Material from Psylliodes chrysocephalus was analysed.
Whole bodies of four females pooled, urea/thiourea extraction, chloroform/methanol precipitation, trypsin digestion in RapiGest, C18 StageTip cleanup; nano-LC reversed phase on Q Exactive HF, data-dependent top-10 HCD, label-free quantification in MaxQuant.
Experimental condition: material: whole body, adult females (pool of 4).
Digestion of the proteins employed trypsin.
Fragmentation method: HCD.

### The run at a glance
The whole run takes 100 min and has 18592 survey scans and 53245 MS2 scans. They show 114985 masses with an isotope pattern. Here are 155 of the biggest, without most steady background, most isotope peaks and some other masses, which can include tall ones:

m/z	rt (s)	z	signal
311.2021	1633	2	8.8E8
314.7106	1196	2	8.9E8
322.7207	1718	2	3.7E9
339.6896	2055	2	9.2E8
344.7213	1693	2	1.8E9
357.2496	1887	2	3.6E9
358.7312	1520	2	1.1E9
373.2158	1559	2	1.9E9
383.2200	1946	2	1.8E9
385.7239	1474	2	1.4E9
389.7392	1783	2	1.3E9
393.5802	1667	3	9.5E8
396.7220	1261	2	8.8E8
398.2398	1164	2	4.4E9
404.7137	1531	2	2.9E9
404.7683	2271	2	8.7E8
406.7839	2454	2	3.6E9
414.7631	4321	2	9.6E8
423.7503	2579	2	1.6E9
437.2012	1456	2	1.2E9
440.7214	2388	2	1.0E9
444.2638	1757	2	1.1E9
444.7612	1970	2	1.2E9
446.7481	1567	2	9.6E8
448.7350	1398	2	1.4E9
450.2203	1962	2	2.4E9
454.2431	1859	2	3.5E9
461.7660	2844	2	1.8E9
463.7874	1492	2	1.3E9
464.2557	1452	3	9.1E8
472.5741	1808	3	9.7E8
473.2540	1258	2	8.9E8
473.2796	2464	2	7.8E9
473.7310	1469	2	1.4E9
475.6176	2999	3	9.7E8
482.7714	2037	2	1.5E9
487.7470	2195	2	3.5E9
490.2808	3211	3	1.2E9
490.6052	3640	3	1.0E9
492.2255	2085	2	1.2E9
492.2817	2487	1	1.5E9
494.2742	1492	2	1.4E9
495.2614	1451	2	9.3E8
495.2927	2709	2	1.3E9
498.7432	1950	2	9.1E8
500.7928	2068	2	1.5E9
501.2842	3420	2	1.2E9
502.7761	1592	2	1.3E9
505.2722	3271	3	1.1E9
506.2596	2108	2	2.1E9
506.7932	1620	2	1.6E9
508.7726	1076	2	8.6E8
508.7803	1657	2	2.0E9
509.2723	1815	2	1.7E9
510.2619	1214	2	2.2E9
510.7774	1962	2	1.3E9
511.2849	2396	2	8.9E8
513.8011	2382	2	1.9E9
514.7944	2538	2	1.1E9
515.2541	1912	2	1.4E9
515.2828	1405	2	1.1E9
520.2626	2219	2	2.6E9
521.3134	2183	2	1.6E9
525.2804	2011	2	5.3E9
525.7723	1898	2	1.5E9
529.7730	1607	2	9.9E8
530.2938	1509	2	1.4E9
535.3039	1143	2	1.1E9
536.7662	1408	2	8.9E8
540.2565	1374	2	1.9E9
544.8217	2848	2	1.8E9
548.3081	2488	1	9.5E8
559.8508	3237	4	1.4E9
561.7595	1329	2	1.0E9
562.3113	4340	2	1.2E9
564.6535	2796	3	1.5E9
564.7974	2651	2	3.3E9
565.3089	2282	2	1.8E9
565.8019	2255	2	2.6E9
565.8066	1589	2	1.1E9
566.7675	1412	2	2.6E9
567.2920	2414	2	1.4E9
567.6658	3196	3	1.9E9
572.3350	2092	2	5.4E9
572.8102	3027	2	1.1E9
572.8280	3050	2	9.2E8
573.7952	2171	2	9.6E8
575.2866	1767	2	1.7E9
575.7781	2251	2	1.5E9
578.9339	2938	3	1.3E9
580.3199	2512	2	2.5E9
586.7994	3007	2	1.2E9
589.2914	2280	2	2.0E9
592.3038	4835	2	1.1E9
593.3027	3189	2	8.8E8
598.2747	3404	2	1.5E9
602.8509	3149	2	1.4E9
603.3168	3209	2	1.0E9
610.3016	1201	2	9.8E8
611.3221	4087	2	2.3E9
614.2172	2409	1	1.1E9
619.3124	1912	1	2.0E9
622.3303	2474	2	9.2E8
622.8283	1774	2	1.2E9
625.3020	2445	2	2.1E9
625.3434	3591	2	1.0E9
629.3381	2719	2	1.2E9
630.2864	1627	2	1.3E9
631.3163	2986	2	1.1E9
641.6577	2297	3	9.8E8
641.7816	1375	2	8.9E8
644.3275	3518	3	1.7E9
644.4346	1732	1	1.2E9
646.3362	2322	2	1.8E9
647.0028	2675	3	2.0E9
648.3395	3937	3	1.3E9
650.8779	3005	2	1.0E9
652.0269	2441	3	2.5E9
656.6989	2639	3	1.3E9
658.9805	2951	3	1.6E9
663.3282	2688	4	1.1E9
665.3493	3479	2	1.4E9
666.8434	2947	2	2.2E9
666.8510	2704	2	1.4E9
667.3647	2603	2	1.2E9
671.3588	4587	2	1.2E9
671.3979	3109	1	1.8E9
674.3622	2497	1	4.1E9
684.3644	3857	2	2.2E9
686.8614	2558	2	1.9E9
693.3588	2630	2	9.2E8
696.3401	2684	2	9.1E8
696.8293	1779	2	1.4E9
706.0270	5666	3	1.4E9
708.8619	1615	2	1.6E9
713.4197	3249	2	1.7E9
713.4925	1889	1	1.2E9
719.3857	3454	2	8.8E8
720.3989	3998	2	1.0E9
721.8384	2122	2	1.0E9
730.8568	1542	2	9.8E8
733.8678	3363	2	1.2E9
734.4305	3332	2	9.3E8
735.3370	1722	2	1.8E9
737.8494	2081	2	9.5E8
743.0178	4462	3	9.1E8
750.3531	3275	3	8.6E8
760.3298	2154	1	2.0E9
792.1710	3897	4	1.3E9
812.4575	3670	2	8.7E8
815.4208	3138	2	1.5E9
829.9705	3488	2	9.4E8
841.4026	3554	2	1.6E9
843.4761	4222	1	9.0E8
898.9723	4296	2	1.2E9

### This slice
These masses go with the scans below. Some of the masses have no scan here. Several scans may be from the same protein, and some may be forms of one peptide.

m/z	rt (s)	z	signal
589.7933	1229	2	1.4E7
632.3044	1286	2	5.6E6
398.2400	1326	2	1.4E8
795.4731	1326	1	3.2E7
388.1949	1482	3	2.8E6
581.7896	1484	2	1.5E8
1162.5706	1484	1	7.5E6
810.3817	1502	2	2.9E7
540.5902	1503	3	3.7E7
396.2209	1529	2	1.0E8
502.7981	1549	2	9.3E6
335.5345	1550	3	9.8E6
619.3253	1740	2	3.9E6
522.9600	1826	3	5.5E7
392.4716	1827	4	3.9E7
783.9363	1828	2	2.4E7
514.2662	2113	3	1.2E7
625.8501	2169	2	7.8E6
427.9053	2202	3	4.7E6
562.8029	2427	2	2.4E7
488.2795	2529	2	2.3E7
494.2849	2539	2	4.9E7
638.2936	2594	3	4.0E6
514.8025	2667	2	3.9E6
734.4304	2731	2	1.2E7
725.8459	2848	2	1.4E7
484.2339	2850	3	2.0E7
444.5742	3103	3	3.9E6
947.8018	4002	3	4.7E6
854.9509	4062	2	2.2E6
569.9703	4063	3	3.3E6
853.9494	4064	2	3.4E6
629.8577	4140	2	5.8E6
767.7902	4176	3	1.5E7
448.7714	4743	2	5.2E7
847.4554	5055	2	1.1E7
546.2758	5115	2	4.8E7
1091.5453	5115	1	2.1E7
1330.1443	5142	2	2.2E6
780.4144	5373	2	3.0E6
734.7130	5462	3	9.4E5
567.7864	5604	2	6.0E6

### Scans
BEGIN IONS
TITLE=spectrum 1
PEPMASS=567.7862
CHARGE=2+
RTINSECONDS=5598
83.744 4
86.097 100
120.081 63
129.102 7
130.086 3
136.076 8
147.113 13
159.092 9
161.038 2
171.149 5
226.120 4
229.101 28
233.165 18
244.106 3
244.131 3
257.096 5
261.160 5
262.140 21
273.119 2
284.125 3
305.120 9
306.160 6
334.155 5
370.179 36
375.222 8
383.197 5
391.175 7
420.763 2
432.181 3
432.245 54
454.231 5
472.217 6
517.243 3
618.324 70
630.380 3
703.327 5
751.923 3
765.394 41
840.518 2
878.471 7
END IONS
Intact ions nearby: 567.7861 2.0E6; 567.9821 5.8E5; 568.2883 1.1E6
Leading candidate: C(+39.99)ILFWGLDK
Conf.: fair
Identified fragments: 147.113 [y1] | 262.140 [y2] | 375.222 [y3] | 432.245 [y4] | 618.324 [y5] | 765.394 [y6] | 383.197 [y6++] | 878.471 [y7] | 257.096 [b2] | 370.179 [b3] | 517.243 [b4] | 703.327 [b5] | 129.102 [y1-H2O] | 130.086 [y1-NH3] | 244.131 [y2-H2O] | 229.101 [a2] | 233.165 [LF-CO internal] | 244.106 [WG internal] | 261.160 [LF internal] | 306.160 [FW-CO internal] | 334.155 [FW internal] | 391.175 [FWG internal] | 472.217 [WGLD internal] | 86.097 [immonium L/I] | 120.081 [immonium F] | 159.092 [immonium W]

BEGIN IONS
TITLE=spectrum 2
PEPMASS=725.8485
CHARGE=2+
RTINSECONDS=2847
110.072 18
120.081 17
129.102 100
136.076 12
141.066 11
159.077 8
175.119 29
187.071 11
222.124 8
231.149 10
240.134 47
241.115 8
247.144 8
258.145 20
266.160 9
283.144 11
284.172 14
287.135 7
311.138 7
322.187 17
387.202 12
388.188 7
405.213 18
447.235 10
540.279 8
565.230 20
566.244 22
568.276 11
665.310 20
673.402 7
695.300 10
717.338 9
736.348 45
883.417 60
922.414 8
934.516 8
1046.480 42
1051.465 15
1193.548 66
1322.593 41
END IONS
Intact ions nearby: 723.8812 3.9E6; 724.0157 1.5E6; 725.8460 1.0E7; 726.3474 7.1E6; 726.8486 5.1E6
Leading candidate: KEFYFAVMMER
Conf.: firm
Identified fragments: 175.119 [y1] | 566.244 [y4] | 665.310 [y5] | 736.348 [y6] | 883.417 [y7] | 1046.480 [y8] | 1193.548 [y9] | 1322.593 [y10] | 258.145 [b2] | 405.213 [b3] | 568.276 [b4] | 287.135 [y2-NH3] | 240.134 [b2-H2O] | 387.202 [b3-H2O] | 388.188 [b3-NH3] | 540.279 [a4] | 717.338 [precursor-NH3++] | 283.144 [FY-CO internal] | 311.138 [FY internal] | 120.081 [immonium F] | 136.076 [immonium Y]

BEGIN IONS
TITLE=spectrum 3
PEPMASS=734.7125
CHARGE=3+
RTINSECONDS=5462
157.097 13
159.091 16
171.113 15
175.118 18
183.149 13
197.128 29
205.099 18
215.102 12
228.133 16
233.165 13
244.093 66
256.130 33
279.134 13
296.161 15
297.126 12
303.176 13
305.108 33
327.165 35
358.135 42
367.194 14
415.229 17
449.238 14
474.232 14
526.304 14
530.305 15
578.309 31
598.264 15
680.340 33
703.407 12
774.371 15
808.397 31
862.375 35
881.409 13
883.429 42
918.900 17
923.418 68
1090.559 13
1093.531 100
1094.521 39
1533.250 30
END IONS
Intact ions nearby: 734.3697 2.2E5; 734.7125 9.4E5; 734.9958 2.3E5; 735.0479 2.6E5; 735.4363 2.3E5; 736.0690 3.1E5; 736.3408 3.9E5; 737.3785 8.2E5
Leading candidate: DQNIPLMALLGLDYDQVQR
Conf.: firm
Identified fragments: 175.118 [y1] | 303.176 [y2] | 530.305 [y4] | 808.397 [y6] | 923.418 [y7] | 1093.531 [y9] | 244.093 [b2] | 358.135 [b3] | 883.429 [b8] | 526.304 [PLMAL internal]

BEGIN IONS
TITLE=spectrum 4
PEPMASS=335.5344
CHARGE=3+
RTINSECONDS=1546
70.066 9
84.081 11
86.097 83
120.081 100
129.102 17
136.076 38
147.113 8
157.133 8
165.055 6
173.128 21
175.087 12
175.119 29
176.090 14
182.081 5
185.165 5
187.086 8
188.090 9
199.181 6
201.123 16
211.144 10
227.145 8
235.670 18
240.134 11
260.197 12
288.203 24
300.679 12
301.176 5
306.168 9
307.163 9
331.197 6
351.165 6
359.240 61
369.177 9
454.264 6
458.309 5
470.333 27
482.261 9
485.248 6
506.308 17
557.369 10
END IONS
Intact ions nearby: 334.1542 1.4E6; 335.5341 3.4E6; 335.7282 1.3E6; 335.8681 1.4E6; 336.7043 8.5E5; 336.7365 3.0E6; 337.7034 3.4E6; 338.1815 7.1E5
Leading candidate: QKELFALR
Conf.: firm
Identified fragments: 175.119 [y1] | 288.203 [y2] | 359.240 [y3] | 506.308 [y4] | 240.134 [b2-NH3] | 120.081 [b2-H2O++] | 369.177 [b3-NH3] | 482.261 [b4-NH3] | 84.081 [immonium K-NH3] | 86.097 [immonium L/I]

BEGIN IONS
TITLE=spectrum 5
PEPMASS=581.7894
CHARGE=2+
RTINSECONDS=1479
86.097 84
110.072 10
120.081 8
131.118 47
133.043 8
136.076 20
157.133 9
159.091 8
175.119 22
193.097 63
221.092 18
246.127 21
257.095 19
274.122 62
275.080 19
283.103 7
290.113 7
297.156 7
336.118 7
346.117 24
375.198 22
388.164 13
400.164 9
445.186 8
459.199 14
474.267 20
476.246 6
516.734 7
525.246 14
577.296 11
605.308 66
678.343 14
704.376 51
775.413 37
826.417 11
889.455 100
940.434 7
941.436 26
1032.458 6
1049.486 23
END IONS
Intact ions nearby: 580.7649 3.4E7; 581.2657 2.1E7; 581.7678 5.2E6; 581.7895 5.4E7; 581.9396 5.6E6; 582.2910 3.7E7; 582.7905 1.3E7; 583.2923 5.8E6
Leading candidate: IC(+57.02)NAVMVAER
Conf.: firm
Identified fragments: 175.119 [y1] | 375.198 [y3] | 474.267 [y4] | 605.308 [y5] | 704.376 [y6] | 775.413 [y7] | 889.455 [y8] | 1049.486 [y9] | 525.246 [y9++] | 274.122 [b2] | 388.164 [b3] | 459.199 [b4] | 1032.458 [y9-NH3] | 516.734 [y9-NH3++] | 246.127 [a2] | 275.080 [C(+57.02)N internal] | 346.117 [C(+57.02)NA internal] | 445.186 [C(+57.02)NAV internal] | 86.097 [immonium L/I] | 133.043 [immonium C(cam)]

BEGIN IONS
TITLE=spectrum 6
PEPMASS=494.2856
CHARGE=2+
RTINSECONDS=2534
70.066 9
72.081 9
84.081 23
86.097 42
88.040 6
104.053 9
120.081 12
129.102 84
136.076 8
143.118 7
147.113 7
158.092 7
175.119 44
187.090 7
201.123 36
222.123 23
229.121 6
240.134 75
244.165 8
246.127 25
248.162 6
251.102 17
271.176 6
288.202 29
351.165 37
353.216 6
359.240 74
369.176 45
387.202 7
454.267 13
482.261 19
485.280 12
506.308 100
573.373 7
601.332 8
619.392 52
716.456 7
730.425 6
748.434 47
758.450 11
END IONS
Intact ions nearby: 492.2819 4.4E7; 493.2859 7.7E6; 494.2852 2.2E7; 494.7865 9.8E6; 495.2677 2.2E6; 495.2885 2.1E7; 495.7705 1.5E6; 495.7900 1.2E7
Against scan 4, this peptide measures about 17.02 Da lighter. The peaks in common include scan 4's y1, y2, y3 and y4.
Leading candidate: (-17.03)-QKELFALR
Conf.: firm
Identified fragments: 175.119 [y1] | 288.202 [y2] | 359.240 [y3] | 506.308 [y4] | 619.392 [y5] | 748.434 [y6] | 240.134 [b2] | 369.176 [b3] | 482.261 [b4] | 158.092 [y1-NH3] | 271.176 [y2-NH3] | 730.425 [y6-H2O] | 222.123 [b2-H2O] | 351.165 [b3-H2O] | 454.267 [a4] | 485.280 [precursor-H2O++] | 84.081 [immonium K-NH3] | 86.097 [immonium L/I] | 120.081 [immonium F]

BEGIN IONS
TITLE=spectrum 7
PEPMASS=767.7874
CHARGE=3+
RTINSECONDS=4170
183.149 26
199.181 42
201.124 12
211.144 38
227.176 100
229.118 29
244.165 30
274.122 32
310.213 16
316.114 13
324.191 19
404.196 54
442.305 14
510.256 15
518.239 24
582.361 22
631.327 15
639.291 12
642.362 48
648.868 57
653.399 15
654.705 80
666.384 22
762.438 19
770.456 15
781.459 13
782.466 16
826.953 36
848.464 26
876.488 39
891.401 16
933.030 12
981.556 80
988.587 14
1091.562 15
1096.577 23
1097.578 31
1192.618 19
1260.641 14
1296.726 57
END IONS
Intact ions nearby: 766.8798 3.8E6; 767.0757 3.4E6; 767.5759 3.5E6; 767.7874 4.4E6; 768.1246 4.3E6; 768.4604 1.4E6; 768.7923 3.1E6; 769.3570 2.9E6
Leading candidate: ILIPLVENLPSGTAIKPGDVVR
Conf.: good
Identified fragments: 642.362 [y6] | 770.456 [y7] | 1296.726 [y13] | 648.868 [y13++] | 762.438 [y15++] | 826.953 [y16++] | 876.488 [y17++] | 933.030 [y18++] | 981.556 [y19++] | 654.705 [y19+++] | 227.176 [b2] | 199.181 [a2] | 183.149 [IP-CO internal] | 201.124 [VE-CO internal] | 211.144 [IP internal] | 229.118 [VE internal] | 310.213 [PLV internal] | 666.384 [PLVENL internal]

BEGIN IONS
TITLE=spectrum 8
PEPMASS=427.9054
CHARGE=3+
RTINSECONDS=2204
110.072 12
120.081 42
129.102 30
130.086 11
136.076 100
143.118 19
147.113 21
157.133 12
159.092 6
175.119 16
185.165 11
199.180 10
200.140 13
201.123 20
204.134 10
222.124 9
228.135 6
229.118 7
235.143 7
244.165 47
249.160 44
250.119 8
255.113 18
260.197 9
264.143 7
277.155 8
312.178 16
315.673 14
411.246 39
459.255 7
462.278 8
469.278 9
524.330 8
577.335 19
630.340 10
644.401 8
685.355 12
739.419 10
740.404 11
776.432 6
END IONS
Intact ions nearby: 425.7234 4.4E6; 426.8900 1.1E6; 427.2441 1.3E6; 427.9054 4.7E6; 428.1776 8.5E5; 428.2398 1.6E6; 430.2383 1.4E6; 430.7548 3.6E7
Leading candidate: NPFAINTLVHR
Conf.: firm
Identified fragments: 175.119 [y1] | 312.178 [y2] | 411.246 [y3] | 524.330 [y4] | 739.419 [y6] | 462.278 [y8++] | 110.072 [immonium H] | 120.081 [immonium F]

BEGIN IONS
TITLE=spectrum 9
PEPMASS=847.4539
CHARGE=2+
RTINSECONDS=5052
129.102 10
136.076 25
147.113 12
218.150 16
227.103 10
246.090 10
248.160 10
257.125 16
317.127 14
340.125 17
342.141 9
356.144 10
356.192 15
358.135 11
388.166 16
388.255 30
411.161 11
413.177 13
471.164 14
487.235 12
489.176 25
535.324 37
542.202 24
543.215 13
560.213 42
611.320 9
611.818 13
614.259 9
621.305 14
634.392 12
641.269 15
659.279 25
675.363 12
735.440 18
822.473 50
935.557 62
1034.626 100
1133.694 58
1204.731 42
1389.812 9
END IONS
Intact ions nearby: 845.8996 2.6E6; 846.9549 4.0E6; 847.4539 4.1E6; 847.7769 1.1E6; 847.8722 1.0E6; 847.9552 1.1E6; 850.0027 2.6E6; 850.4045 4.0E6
Leading candidate: GDMGGAAVVLSTVFGLAK isolated at M+1
Conf.: firm
Identified fragments: 147.113 [y1] | 218.150 [y2] | 388.255 [y4] | 535.324 [y5] | 634.392 [y6] | 735.440 [y7] | 822.473 [y8] | 935.557 [y9] | 1034.626 [y10] | 1133.694 [y11] | 1204.731 [y12] | 1389.812 [y15] | 489.176 [b6] | 560.213 [b7] | 659.279 [b8] | 129.102 [y1-H2O] | 471.164 [b6-H2O] | 542.202 [b7-H2O] | 641.269 [b8-H2O] | 246.090 [MGG internal] | 257.125 [GGAA internal] | 317.127 [MGGA internal]

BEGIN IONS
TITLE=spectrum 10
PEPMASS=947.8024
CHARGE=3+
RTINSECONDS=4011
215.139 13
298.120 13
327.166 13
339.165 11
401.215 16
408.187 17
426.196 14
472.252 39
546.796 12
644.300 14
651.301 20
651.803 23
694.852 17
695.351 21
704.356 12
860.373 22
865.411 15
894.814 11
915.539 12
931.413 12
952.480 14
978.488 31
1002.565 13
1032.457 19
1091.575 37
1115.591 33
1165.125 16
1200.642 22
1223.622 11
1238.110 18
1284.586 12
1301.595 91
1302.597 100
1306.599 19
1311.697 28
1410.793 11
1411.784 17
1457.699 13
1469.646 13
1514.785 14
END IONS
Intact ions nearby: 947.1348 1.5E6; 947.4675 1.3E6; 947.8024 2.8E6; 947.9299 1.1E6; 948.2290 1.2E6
Leading candidate: no confident match

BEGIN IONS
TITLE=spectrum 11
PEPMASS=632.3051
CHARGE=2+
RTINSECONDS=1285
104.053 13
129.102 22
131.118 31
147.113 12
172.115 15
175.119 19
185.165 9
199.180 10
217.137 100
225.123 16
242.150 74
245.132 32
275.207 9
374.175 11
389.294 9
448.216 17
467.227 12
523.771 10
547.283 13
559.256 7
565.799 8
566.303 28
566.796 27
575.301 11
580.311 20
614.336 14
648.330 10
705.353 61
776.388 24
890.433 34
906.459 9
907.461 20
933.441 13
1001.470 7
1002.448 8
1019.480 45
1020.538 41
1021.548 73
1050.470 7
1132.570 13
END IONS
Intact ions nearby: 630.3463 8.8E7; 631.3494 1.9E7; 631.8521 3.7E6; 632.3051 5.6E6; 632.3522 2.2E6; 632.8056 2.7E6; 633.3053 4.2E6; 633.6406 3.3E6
Leading candidate: MLENAGTVTGDR
Conf.: firm
Identified fragments: 175.119 [y1] | 448.216 [y4] | 547.283 [y5] | 648.330 [y6] | 705.353 [y7] | 776.388 [y8] | 890.433 [y9] | 1019.480 [y10] | 1132.570 [y11] | 245.132 [b2] | 374.175 [b3] | 559.256 [b5] | 1001.470 [y10-H2O] | 1002.448 [y10-NH3] | 217.137 [a2] | 104.053 [immonium M]

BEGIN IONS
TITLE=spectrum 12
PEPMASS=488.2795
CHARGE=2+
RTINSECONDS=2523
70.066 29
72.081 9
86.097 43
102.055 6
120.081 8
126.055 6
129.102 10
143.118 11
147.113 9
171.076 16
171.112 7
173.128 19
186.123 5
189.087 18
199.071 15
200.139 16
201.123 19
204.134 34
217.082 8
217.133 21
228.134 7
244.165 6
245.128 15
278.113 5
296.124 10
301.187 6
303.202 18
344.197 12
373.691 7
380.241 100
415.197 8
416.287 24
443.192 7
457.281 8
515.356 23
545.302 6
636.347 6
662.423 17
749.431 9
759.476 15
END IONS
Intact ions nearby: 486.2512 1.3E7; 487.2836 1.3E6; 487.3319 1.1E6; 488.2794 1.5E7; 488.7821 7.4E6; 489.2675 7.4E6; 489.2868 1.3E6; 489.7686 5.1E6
Leading candidate: ESPFVLVGK
Conf.: firm
Identified fragments: 147.113 [y1] | 204.134 [y2] | 303.202 [y3] | 416.287 [y4] | 515.356 [y5] | 662.423 [y6] | 759.476 [y7] | 380.241 [y7++] | 217.082 [b2] | 129.102 [y1-H2O] | 186.123 [y2-H2O] | 199.071 [b2-H2O] | 296.124 [b3-H2O] | 443.192 [b4-H2O] | 102.055 [a1] | 189.087 [a2] | 217.133 [PF-CO internal] | 245.128 [PF internal] | 344.197 [PFV internal] | 457.281 [PFVL internal] | 70.066 [immonium P] | 72.081 [immonium V] | 86.097 [immonium L/I] | 120.081 [immonium F]

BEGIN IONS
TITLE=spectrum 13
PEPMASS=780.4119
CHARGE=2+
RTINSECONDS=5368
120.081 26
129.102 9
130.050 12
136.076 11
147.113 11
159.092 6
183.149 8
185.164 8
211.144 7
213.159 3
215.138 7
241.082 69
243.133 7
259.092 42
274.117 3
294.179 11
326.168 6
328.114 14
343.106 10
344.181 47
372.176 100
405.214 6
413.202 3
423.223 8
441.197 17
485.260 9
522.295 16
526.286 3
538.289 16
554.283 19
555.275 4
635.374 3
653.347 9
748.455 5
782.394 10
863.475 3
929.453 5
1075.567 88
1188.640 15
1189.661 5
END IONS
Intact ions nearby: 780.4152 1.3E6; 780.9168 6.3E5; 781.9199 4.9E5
Leading candidate: (+42.01)-SEILPDDLIVEFK
Conf.: firm
Identified fragments: 147.113 [y1] | 294.179 [y2] | 423.223 [y3] | 522.295 [y4] | 635.374 [y5] | 748.455 [y6] | 863.475 [y7] | 1075.567 [y9] | 538.289 [y9++] | 1188.640 [y10] | 130.050 [b1] | 259.092 [b2] | 372.176 [b3] | 485.260 [b4] | 129.102 [y1-H2O] | 405.214 [y3-H2O] | 241.082 [b2-H2O] | 344.181 [a3] | 183.149 [LP-CO internal] | 185.164 [IV-CO internal] | 211.144 [LP internal] | 213.159 [IV internal] | 215.138 [EI-CO internal] | 243.133 [EI internal] | 326.168 [LPD internal] | 328.114 [PDD internal] | 441.197 [LPDD internal] | 554.283 [PDDLI internal] | 653.347 [PDDLIV internal] | 120.081 [immonium F]

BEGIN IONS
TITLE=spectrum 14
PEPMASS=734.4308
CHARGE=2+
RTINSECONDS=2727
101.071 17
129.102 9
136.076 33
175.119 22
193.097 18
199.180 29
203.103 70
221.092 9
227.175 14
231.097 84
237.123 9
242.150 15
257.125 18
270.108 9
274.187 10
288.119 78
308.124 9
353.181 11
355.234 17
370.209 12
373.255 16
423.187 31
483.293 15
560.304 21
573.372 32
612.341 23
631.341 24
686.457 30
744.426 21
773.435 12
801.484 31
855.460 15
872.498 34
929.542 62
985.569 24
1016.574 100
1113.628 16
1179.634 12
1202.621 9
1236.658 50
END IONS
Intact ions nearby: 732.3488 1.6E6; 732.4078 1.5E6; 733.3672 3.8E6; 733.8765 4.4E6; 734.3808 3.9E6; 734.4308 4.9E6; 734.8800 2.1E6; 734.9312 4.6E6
Leading candidate: LLQQIQLAGNEIK
Conf.: firm
Identified fragments: 560.304 [y5] | 631.341 [y6] | 744.426 [y7] | 985.569 [y9] | 1113.628 [y10] | 227.175 [b2] | 355.234 [b3] | 483.293 [b4] | 129.102 [y1-H2O] | 855.460 [y8-NH3] | 612.341 [y11-H2O++] | 199.180 [a2] | 242.150 [LAG internal] | 370.209 [LQQ internal] | 101.071 [immonium Q]
Probable co-eluting peptide: TEGYSGADISIVVR/2 at m/z 733.88, with 175.119 [y1] | 231.097 [b2] | 274.187 [y2] | 288.119 [b3] | 373.255 [y3] | 573.372 [y5] | 686.457 [y6] | 801.484 [y7] | 929.542 [y9] | 1016.574 [y10] | 1179.634 [y11] | 1236.658 [y12]

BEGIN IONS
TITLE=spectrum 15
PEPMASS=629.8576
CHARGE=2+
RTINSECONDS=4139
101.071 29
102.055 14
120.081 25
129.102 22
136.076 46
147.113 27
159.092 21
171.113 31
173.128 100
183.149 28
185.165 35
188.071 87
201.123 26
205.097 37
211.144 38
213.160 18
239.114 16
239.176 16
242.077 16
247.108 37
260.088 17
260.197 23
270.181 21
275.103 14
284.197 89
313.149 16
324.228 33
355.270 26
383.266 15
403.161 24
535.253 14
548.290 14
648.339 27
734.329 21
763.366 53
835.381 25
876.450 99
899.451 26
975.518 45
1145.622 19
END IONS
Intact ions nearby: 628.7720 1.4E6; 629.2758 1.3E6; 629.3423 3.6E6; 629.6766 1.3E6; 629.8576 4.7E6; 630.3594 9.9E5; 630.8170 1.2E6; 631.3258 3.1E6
Leading candidate: LGLVLDLC(+57.02)DIK
Conf.: firm
Identified fragments: 147.113 [y1] | 260.197 [y2] | 535.253 [y4] | 648.339 [y5] | 763.366 [y6] | 876.450 [y7] | 975.518 [y8] | 1145.622 [y10] | 171.113 [b2] | 284.197 [b3] | 383.266 [b4] | 129.102 [y1-H2O] | 355.270 [a4] | 270.181 [GLV internal]

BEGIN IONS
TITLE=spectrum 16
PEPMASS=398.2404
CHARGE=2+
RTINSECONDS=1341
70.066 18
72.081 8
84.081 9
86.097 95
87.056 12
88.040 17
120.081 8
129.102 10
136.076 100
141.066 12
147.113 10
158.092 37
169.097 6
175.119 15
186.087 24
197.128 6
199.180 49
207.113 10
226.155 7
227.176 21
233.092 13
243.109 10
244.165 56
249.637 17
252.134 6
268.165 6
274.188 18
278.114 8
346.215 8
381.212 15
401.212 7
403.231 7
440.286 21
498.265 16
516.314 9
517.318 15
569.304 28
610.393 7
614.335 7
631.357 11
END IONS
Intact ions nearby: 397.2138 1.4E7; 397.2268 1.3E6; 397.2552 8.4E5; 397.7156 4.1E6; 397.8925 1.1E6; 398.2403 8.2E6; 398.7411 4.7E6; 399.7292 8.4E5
Leading candidate: NAGIPVPK
Conf.: good
Identified fragments: 147.113 [y1] | 244.165 [y2] | 440.286 [y4] | 610.393 [y6] | 186.087 [b2] | 243.109 [b3] | 129.102 [y1-H2O] | 226.155 [y2-H2O] | 631.357 [b7-H2O] | 87.056 [a1] | 158.092 [a2] | 197.128 [PV internal] | 268.165 [GIP internal] | 70.066 [immonium P] | 72.081 [immonium V] | 84.081 [immonium K-NH3] | 86.097 [immonium L/I]

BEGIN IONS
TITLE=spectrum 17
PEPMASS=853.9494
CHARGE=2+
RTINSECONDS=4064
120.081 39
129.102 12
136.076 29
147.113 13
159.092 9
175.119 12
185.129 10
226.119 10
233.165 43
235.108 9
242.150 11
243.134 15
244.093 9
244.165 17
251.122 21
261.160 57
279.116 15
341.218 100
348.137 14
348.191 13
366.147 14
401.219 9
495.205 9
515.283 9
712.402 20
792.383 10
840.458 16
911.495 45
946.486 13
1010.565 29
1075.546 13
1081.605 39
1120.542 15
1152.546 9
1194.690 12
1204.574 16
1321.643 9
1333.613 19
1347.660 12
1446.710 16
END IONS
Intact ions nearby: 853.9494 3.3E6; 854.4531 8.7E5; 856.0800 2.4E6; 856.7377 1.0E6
Leading candidate: MFSFLAVAQGSVQPPK
Conf.: firm
Identified fragments: 147.113 [y1] | 244.165 [y2] | 341.218 [y3] | 712.402 [y7] | 840.458 [y8] | 911.495 [y9] | 1010.565 [y10] | 1081.605 [y11] | 1194.690 [y12] | 279.116 [b2] | 366.147 [b3] | 129.102 [y1-H2O] | 348.137 [b3-H2O] | 495.205 [b4-H2O] | 1446.710 [b14-NH3] | 251.122 [a2] | 185.129 [LA internal] | 226.119 [QP internal] | 233.165 [FL-CO internal] | 235.108 [FS internal] | 242.150 [AVA internal] | 261.160 [FL internal] | 348.191 [SFL internal] | 120.081 [immonium F]

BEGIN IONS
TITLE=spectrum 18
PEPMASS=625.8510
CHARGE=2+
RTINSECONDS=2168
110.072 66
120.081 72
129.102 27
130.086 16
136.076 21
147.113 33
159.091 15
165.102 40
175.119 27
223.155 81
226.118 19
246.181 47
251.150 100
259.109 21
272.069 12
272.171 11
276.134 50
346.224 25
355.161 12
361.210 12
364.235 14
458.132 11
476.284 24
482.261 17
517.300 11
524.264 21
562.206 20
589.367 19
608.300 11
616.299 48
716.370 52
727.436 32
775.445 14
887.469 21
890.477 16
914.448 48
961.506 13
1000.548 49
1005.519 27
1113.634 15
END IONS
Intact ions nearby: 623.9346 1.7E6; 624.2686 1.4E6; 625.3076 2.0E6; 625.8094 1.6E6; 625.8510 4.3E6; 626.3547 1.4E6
Leading candidate: HLLC(+57.02)PLGVDVK
Conf.: firm
Identified fragments: 147.113 [y1] | 246.181 [y2] | 361.210 [y3] | 517.300 [y5] | 727.436 [y7] | 887.469 [y8] | 1000.548 [y9] | 1113.634 [y10] | 251.150 [b2] | 364.235 [b3] | 524.264 [b4] | 1005.519 [b9] | 129.102 [y1-H2O] | 130.086 [y1-NH3] | 346.224 [b3-H2O] | 223.155 [a2] | 482.261 [PLGVD internal] | 110.072 [immonium H]

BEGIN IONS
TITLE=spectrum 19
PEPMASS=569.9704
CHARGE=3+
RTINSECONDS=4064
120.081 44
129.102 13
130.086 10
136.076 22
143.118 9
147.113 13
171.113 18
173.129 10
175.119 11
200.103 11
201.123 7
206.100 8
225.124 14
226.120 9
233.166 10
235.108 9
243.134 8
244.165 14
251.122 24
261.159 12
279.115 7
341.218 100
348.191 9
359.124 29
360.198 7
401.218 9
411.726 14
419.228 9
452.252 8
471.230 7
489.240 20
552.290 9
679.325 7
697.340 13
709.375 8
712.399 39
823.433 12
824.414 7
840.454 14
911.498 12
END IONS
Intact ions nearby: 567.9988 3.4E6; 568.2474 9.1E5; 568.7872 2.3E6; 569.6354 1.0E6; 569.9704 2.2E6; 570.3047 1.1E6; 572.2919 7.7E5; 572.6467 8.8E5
Leading candidate: MFSFLAVAQGSVQPPK isolated at M+1
Conf.: firm
Identified fragments: 147.113 [y1] | 244.165 [y2] | 341.218 [y3] | 171.113 [y3++] | 712.399 [y7] | 840.454 [y8] | 911.498 [y9] | 279.115 [b2] | 697.340 [b6] | 129.102 [y1-H2O] | 130.086 [y1-NH3] | 452.252 [y4-NH3] | 348.191 [y7-NH3++] | 823.433 [y8-NH3] | 411.726 [y8-H2O++] | 679.325 [b6-H2O] | 251.122 [a2] | 200.103 [AQ internal] | 226.120 [QP internal] | 233.166 [FL-CO internal] | 235.108 [FS internal] | 261.159 [FL internal] | 419.228 [SFLA internal] | 120.081 [immonium F]

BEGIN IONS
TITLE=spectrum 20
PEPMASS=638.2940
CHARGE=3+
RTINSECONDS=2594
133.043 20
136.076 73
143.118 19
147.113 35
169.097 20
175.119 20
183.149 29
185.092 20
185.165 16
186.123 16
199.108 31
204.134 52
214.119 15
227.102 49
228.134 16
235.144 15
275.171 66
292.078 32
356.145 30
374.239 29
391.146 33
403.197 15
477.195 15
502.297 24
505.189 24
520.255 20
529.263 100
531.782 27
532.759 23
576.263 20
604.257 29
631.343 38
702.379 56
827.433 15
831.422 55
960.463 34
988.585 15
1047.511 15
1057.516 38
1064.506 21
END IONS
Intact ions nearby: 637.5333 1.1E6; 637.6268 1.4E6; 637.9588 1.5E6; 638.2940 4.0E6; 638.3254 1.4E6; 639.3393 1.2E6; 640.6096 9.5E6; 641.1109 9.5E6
Leading candidate: GGVC(+57.02)MVYSPEEAEQVAGK isolated at M+2
Conf.: firm
Identified fragments: 147.113 [y1] | 204.134 [y2] | 275.171 [y3] | 374.239 [y4] | 502.297 [y5] | 631.343 [y6] | 702.379 [y7] | 831.422 [y8] | 960.463 [y9] | 1057.516 [y10] | 529.263 [y10++] | 214.119 [b3] | 505.189 [b5] | 604.257 [b6] | 520.255 [y10-H2O++] | 186.123 [a3] | 477.195 [a5] | 576.263 [a6] | 185.092 [SP internal] | 199.108 [PE-CO internal] | 227.102 [PE internal] | 228.134 [QV internal] | 292.078 [C(+57.02)M internal] | 356.145 [PEE internal] | 391.146 [VC(+57.02)M internal] | 133.043 [immonium C(cam)] | 136.076 [immonium Y]

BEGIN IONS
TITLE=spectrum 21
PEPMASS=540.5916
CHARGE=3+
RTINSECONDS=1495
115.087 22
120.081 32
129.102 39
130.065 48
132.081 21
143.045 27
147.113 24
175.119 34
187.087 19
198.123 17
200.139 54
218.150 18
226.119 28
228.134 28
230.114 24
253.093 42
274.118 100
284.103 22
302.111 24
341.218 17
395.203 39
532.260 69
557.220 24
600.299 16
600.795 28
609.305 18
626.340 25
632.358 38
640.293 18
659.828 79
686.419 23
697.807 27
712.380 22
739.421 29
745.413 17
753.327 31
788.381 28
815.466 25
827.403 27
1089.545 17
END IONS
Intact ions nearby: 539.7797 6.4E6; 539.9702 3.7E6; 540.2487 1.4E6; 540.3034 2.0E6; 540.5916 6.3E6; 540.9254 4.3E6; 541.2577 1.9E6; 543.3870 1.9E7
Leading candidate: DWTQEDEKEVAAAK
Conf.: good
Identified fragments: 147.113 [y1] | 218.150 [y2] | 1089.545 [y10] | 609.305 [y11++] | 659.828 [y12++] | 302.111 [b2] | 129.102 [y1-H2O] | 200.139 [y2-H2O] | 600.299 [y11-H2O++] | 600.795 [y11-NH3++] | 284.103 [b2-H2O] | 274.118 [a2]

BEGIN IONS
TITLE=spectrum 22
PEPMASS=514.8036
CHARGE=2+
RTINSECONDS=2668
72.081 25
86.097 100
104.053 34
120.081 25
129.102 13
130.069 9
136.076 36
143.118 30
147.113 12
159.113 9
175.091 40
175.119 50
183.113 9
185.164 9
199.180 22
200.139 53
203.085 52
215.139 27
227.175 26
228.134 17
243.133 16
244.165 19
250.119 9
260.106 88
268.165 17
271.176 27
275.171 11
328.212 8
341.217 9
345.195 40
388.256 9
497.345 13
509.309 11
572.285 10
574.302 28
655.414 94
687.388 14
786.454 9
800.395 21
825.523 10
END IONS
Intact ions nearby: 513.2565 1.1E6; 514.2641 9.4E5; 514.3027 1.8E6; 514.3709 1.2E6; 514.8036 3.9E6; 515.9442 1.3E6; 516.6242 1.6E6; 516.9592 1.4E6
Leading candidate: MAGIPGLLQK isolated at M+1
Conf.: firm
Identified fragments: 147.113 [y1] | 275.171 [y2] | 388.256 [y3] | 655.414 [y6] | 328.212 [y6++] | 825.523 [y8] | 203.085 [b2] | 260.106 [b3] | 129.102 [y1-H2O] | 175.091 [a2] | 199.180 [LL-CO internal] | 227.175 [LL internal] | 268.165 [GIP internal] | 509.309 [PGLLQ internal] | 86.097 [immonium L/I] | 104.053 [immonium M]

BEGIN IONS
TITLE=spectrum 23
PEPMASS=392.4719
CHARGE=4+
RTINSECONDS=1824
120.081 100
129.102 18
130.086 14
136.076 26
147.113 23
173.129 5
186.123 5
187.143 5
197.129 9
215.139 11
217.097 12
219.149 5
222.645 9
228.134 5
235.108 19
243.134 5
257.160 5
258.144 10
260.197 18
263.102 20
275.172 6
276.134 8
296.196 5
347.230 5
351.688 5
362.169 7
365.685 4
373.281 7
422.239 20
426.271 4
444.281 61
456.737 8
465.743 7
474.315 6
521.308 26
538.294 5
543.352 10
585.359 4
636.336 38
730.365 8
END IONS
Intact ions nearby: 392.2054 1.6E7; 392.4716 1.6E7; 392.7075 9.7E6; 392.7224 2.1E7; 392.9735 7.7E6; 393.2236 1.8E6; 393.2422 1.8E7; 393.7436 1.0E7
Leading candidate: LNVHEHISYTLLK
Conf.: firm
Identified fragments: 147.113 [y1] | 260.197 [y2] | 373.281 [y3] | 187.143 [y3++] | 228.134 [b2] | 730.365 [b6] | 365.685 [b6++] | 465.743 [b8++] | 129.102 [y1-H2O] | 130.086 [y1-NH3] | 456.737 [b8-H2O++] | 136.076 [immonium Y]

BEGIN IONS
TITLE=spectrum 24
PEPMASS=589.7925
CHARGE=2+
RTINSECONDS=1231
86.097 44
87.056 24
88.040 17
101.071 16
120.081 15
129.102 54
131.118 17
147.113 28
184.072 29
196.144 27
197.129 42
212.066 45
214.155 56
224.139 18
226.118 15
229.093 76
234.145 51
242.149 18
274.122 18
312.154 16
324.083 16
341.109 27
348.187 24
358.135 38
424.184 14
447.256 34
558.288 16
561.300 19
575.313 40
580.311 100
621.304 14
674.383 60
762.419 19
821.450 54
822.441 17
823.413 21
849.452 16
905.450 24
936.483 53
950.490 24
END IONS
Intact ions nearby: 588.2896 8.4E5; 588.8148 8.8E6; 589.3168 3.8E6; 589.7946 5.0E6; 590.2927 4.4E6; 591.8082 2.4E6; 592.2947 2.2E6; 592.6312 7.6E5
Leading candidate: none found

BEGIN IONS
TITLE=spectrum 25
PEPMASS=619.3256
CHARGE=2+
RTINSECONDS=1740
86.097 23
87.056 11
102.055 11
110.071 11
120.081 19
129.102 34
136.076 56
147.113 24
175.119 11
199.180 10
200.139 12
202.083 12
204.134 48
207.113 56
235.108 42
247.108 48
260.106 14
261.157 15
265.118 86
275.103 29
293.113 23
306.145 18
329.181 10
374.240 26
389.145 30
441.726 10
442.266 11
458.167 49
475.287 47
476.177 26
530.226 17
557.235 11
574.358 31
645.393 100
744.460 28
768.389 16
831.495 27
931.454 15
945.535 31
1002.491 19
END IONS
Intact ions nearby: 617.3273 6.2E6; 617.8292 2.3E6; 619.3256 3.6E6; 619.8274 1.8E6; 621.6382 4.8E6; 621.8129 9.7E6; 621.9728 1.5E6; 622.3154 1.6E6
Leading candidate: EYNSVAVTGIGK
Conf.: firm
Identified fragments: 147.113 [y1] | 204.134 [y2] | 374.240 [y4] | 475.287 [y5] | 574.358 [y6] | 645.393 [y7] | 744.460 [y8] | 831.495 [y9] | 945.535 [y10] | 293.113 [b2] | 129.102 [y1-H2O] | 275.103 [b2-H2O] | 389.145 [b3-H2O] | 476.177 [b4-H2O] | 102.055 [a1] | 265.118 [a2] | 202.083 [NS internal] | 329.181 [AVTG internal] | 86.097 [immonium L/I] | 87.056 [immonium N] | 136.076 [immonium Y]

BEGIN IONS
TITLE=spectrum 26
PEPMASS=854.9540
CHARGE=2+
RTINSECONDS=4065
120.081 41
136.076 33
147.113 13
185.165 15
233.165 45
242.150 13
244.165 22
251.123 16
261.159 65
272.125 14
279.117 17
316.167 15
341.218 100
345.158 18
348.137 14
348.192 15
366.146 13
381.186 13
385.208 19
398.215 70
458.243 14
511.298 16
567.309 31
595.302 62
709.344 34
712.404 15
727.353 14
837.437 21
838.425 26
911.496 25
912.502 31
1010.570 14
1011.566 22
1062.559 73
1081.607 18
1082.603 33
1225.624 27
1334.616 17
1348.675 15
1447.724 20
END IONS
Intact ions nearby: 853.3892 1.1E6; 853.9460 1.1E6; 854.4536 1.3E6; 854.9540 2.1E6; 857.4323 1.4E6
Leading candidate: MFSFLAVAQGSVQPPK isolated at M+2
Conf.: firm
Identified fragments: 147.113 [y1] | 244.165 [y2] | 341.218 [y3] | 712.404 [y7] | 911.496 [y9] | 1010.570 [y10] | 1081.607 [y11] | 279.117 [b2] | 366.146 [b3] | 348.137 [b3-H2O] | 1348.675 [b13-H2O] | 251.123 [a2] | 242.150 [AVA internal] | 348.192 [SFL internal] | 120.081 [immonium F] | 912.502 [y9 isotope] | 1011.566 [y10 isotope] | 1082.603 [y11 isotope]

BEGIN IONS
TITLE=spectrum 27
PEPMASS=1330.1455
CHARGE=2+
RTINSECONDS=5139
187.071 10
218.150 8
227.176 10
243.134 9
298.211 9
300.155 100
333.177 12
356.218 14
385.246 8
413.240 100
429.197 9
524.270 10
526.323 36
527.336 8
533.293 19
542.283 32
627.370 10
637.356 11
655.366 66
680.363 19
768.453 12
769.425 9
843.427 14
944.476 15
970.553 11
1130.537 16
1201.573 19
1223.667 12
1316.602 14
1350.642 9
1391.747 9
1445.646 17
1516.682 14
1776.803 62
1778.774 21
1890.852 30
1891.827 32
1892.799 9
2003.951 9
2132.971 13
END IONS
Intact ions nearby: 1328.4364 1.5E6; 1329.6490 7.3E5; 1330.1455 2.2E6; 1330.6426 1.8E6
Leading candidate: DALLIEINPYAEDAGETYFSLDAK isolated at M+1
Conf.: firm
Identified fragments: 218.150 [y2] | 333.177 [y3] | 533.293 [y5] | 680.363 [y6] | 843.427 [y7] | 944.476 [y8] | 1130.537 [y10] | 1201.573 [y11] | 1316.602 [y12] | 1445.646 [y13] | 1516.682 [y14] | 1776.803 [y16] | 1890.852 [y17] | 2132.971 [y19] | 187.071 [b2] | 300.155 [b3] | 413.240 [b4] | 526.323 [b5] | 655.366 [b6] | 768.453 [b7] | 637.356 [b6-H2O] | 385.246 [a4] | 627.370 [a6] | 227.176 [LL internal] | 243.134 [IE internal] | 298.211 [ALL internal] | 356.218 [LIE internal]

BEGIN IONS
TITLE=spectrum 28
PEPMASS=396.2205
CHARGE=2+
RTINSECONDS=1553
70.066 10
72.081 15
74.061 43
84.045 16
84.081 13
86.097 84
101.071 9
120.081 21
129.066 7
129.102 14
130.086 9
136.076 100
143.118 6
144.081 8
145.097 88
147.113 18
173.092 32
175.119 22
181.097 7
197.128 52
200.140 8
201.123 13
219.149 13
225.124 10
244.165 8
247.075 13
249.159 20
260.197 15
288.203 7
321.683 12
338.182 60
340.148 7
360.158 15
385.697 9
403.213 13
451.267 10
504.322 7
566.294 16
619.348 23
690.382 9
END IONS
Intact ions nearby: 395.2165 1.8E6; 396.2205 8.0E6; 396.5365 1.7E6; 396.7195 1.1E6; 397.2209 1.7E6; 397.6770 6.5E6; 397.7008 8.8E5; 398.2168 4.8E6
Leading candidate: TADMLLK
Conf.: firm
Identified fragments: 147.113 [y1] | 260.197 [y2] | 504.322 [y4] | 619.348 [y5] | 690.382 [y6] | 173.092 [b2] | 129.102 [y1-H2O] | 130.086 [y1-NH3] | 74.061 [a1] | 145.097 [a2] | 360.158 [DML internal] | 84.081 [immonium K-NH3] | 86.097 [immonium L/I]

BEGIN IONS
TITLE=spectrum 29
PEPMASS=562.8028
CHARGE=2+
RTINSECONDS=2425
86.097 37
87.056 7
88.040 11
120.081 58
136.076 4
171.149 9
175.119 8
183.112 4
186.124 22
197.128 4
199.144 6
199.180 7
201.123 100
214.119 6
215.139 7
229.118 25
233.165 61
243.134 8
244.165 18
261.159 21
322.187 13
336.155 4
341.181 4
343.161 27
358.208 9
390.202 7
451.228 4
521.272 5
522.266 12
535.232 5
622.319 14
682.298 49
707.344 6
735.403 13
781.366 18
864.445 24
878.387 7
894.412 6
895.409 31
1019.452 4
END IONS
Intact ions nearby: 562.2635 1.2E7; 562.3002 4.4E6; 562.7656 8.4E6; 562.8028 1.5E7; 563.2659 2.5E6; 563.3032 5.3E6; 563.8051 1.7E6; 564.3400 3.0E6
Leading candidate: FLEITYNPK
Conf.: firm
Identified fragments: 244.165 [y2] | 358.208 [y3] | 521.272 [y4] | 622.319 [y5] | 735.403 [y6] | 864.445 [y7] | 261.159 [b2] | 390.202 [b3] | 341.181 [y3-NH3] | 233.165 [a2] | 197.128 [IT-H2O internal] | 215.139 [IT internal] | 243.134 [LE internal] | 86.097 [immonium L/I] | 87.056 [immonium N] | 120.081 [immonium F] | 136.076 [immonium Y]
Probable co-eluting peptide: DINVC(+57.02)AEFR/2 at m/z 562.26, with 175.119 [y1] | 229.118 [b2] | 322.187 [y2] | 343.161 [b3] | 451.228 [y3] | 522.266 [y4] | 682.298 [y5] | 781.366 [y6] | 895.409 [y7]

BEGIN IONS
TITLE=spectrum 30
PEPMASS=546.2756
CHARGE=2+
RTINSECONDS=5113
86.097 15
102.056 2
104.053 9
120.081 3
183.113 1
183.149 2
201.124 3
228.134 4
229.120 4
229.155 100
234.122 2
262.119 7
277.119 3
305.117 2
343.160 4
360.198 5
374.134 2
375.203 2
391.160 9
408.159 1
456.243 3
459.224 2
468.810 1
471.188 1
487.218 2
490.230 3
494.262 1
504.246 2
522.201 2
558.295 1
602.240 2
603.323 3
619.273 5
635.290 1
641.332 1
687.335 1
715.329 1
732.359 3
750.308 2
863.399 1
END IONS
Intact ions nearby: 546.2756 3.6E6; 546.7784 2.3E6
Leading candidate: LDINFEMPL
Conf.: firm
Identified fragments: 229.155 [y2] | 360.198 [y3] | 229.120 [b2] | 456.243 [b4] | 603.323 [b5] | 732.359 [b6] | 863.399 [b7] | 715.329 [b6-NH3] | 201.124 [a2] | 228.134 [IN internal] | 262.119 [NF internal] | 277.119 [FE internal] | 343.160 [DIN internal] | 375.203 [INF internal] | 391.160 [NFE internal] | 408.159 [FEM internal] | 490.230 [DINF internal] | 504.246 [INFE internal] | 522.201 [NFEM internal] | 86.097 [immonium L/I] | 102.056 [immonium E] | 104.053 [immonium M] | 120.081 [immonium F]

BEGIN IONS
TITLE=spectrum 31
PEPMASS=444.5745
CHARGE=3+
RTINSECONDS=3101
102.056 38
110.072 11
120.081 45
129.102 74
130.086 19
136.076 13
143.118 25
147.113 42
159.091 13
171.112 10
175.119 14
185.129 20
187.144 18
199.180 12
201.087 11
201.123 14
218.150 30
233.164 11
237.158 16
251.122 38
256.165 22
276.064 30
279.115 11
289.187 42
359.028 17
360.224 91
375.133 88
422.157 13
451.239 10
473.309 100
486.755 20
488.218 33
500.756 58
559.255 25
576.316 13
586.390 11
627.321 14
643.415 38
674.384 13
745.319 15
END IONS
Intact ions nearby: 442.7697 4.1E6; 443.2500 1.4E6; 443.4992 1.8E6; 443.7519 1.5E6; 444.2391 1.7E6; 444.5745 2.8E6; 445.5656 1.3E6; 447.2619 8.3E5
Leading candidate: C(+57.02)DVIAEGIIAAAK isolated at M+1
Conf.: firm
Identified fragments: 147.113 [y1] | 218.150 [y2] | 289.187 [y3] | 360.224 [y4] | 473.309 [y5] | 237.158 [y5++] | 586.390 [y6] | 643.415 [y7] | 276.064 [b2] | 375.133 [b3] | 488.218 [b4] | 559.255 [b5] | 745.319 [b7] | 129.102 [y1-H2O] | 130.086 [y1-NH3] | 201.123 [y2-NH3] | 143.118 [GI-CO internal] | 171.112 [GI internal] | 185.129 [IA internal] | 201.087 [AE internal] | 256.165 [IAA internal] | 102.056 [immonium E]

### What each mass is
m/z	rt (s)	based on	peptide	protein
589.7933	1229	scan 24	unknown	-
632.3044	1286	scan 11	MLENAGTVTGDR	Cytosol aminopeptidase (A0A9P0CPN5)
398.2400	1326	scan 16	NAGIPVPK	Succinate--CoA ligase [ADP-forming] subunit beta, mitochondrial (A0A9P0CZ46)
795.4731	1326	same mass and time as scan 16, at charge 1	NAGIPVPK	Succinate--CoA ligase [ADP-forming] subunit beta, mitochondrial (A0A9P0CZ46)
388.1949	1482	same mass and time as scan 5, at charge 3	IC(+57.02)NAVMVAER	Succinate--CoA ligase [ADP-forming] subunit beta, mitochondrial (A0A9P0CZ46)
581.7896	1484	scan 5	IC(+57.02)NAVMVAER	Succinate--CoA ligase [ADP-forming] subunit beta, mitochondrial (A0A9P0CZ46)
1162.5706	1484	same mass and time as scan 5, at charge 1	IC(+57.02)NAVMVAER	Succinate--CoA ligase [ADP-forming] subunit beta, mitochondrial (A0A9P0CZ46)
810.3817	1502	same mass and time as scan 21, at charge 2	DWTQEDEKEVAAAK	Succinate--CoA ligase [ADP-forming] subunit beta, mitochondrial (A0A9P0CZ46)
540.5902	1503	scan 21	DWTQEDEKEVAAAK	Succinate--CoA ligase [ADP-forming] subunit beta, mitochondrial (A0A9P0CZ46)
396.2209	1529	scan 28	TADMLLK	Succinate--CoA ligase [ADP-forming] subunit beta, mitochondrial (A0A9P0CZ46)
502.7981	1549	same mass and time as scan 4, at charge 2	QKELFALR	Succinate--CoA ligase [ADP-forming] subunit beta, mitochondrial (A0A9P0CZ46)
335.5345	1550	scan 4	QKELFALR	Succinate--CoA ligase [ADP-forming] subunit beta, mitochondrial (A0A9P0CZ46)
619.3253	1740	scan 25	EYNSVAVTGIGK	Cytosol aminopeptidase (A0A9P0CPN5)
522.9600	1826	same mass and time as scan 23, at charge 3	LNVHEHISYTLLK	Succinate--CoA ligase [ADP-forming] subunit beta, mitochondrial (A0A9P0CZ46)
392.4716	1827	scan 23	LNVHEHISYTLLK	Succinate--CoA ligase [ADP-forming] subunit beta, mitochondrial (A0A9P0CZ46)
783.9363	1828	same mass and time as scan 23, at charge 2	LNVHEHISYTLLK	Succinate--CoA ligase [ADP-forming] subunit beta, mitochondrial (A0A9P0CZ46)
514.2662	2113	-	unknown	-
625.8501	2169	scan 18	HLLC(+57.02)PLGVDVK	Cytosol aminopeptidase (A0A9P0CPN5)
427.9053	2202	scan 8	NPFAINTLVHR	Protein arginine N-methyltransferase (A0A9P0CIK1)
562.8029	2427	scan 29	FLEITYNPK	Cytosol aminopeptidase (A0A9P0CPN5)
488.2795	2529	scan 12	ESPFVLVGK	Cytosol aminopeptidase (A0A9P0CPN5)
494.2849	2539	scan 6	(-17.03)-QKELFALR	Succinate--CoA ligase [ADP-forming] subunit beta, mitochondrial (A0A9P0CZ46)
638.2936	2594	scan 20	GGVC(+57.02)MVYSPEEAEQVAGK isolated at M+2	Succinate--CoA ligase [ADP-forming] subunit beta, mitochondrial (A0A9P0CZ46)
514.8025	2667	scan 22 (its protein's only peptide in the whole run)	MAGIPGLLQK isolated at M+1	Ankyrin repeat domain-containing protein (A0A9P0GDW0) (rests on one peptide)
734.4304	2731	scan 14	LLQQIQLAGNEIK	Cytosol aminopeptidase (A0A9P0CPN5)
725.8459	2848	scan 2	KEFYFAVMMER	Succinate--CoA ligase [ADP-forming] subunit beta, mitochondrial (A0A9P0CZ46)
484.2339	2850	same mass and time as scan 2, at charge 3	KEFYFAVMMER	Succinate--CoA ligase [ADP-forming] subunit beta, mitochondrial (A0A9P0CZ46)
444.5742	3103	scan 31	C(+57.02)DVIAEGIIAAAK isolated at M+1	Succinate--CoA ligase [ADP-forming] subunit beta, mitochondrial (A0A9P0CZ46)
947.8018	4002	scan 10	unknown	-
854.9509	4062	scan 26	MFSFLAVAQGSVQPPK isolated at M+2	Cytosol aminopeptidase (A0A9P0CPN5)
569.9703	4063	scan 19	MFSFLAVAQGSVQPPK isolated at M+1	Cytosol aminopeptidase (A0A9P0CPN5)
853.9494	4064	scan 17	MFSFLAVAQGSVQPPK	Cytosol aminopeptidase (A0A9P0CPN5)
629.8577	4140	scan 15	LGLVLDLC(+57.02)DIK	Protein arginine N-methyltransferase (A0A9P0CIK1)
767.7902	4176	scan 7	ILIPLVENLPSGTAIKPGDVVR	Cytosol aminopeptidase (A0A9P0CPN5)
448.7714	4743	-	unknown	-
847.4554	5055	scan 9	GDMGGAAVVLSTVFGLAK isolated at M+1	Cytosol aminopeptidase (A0A9P0CPN5)
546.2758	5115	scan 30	LDINFEMPL	Succinate--CoA ligase [ADP-forming] subunit beta, mitochondrial (A0A9P0CZ46)
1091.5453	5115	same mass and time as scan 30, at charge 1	LDINFEMPL	Succinate--CoA ligase [ADP-forming] subunit beta, mitochondrial (A0A9P0CZ46)
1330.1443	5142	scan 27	DALLIEINPYAEDAGETYFSLDAK isolated at M+1	Succinate--CoA ligase [ADP-forming] subunit beta, mitochondrial (A0A9P0CZ46)
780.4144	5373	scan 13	(+42.01)-SEILPDDLIVEFK	EF-hand domain-containing protein (A0A9P0CDF7)
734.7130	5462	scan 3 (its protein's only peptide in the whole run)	DQNIPLMALLGLDYDQVQR	Uncharacterized protein (A0A9P0G621) (rests on one peptide)
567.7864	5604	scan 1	C(+39.99)ILFWGLDK (uncertain)	Cytosol aminopeptidase (A0A9P0CPN5), if the peptide is right

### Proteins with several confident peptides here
- Scans 2, 4, 5, 6, 16, 20, 21, 23, 27, 28, 30 and 31: 11 peptides of Succinate--CoA ligase [ADP-forming] subunit beta, mitochondrial (PSYICH_LOCUS8601, A0A9P0CZ46). These scans cover residues 37-57, 101-118, 135-144, 149-159, 219-225, 234-257, 268-289, 367-379 and 438-446 of its 446 residues.
- Scans 7, 9, 11, 12, 14, 17, 18, 19, 25, 26 and 29: 9 peptides of Cytosol aminopeptidase (PSYICH_LOCUS6990, A0A9P0CPN5). These scans cover residues 64-76, 89-100, 219-229, 241-265, 269-277, 299-316, 325-346 and 412-423 of its 512 residues. Scan 1 may belong here too.
- Scans 8 and 15: 2 peptides of Protein arginine N-methyltransferase (PSYICH_LOCUS1450, A0A9P0CIK1). These scans cover residues 190-200 and 376-386 of its 620 residues.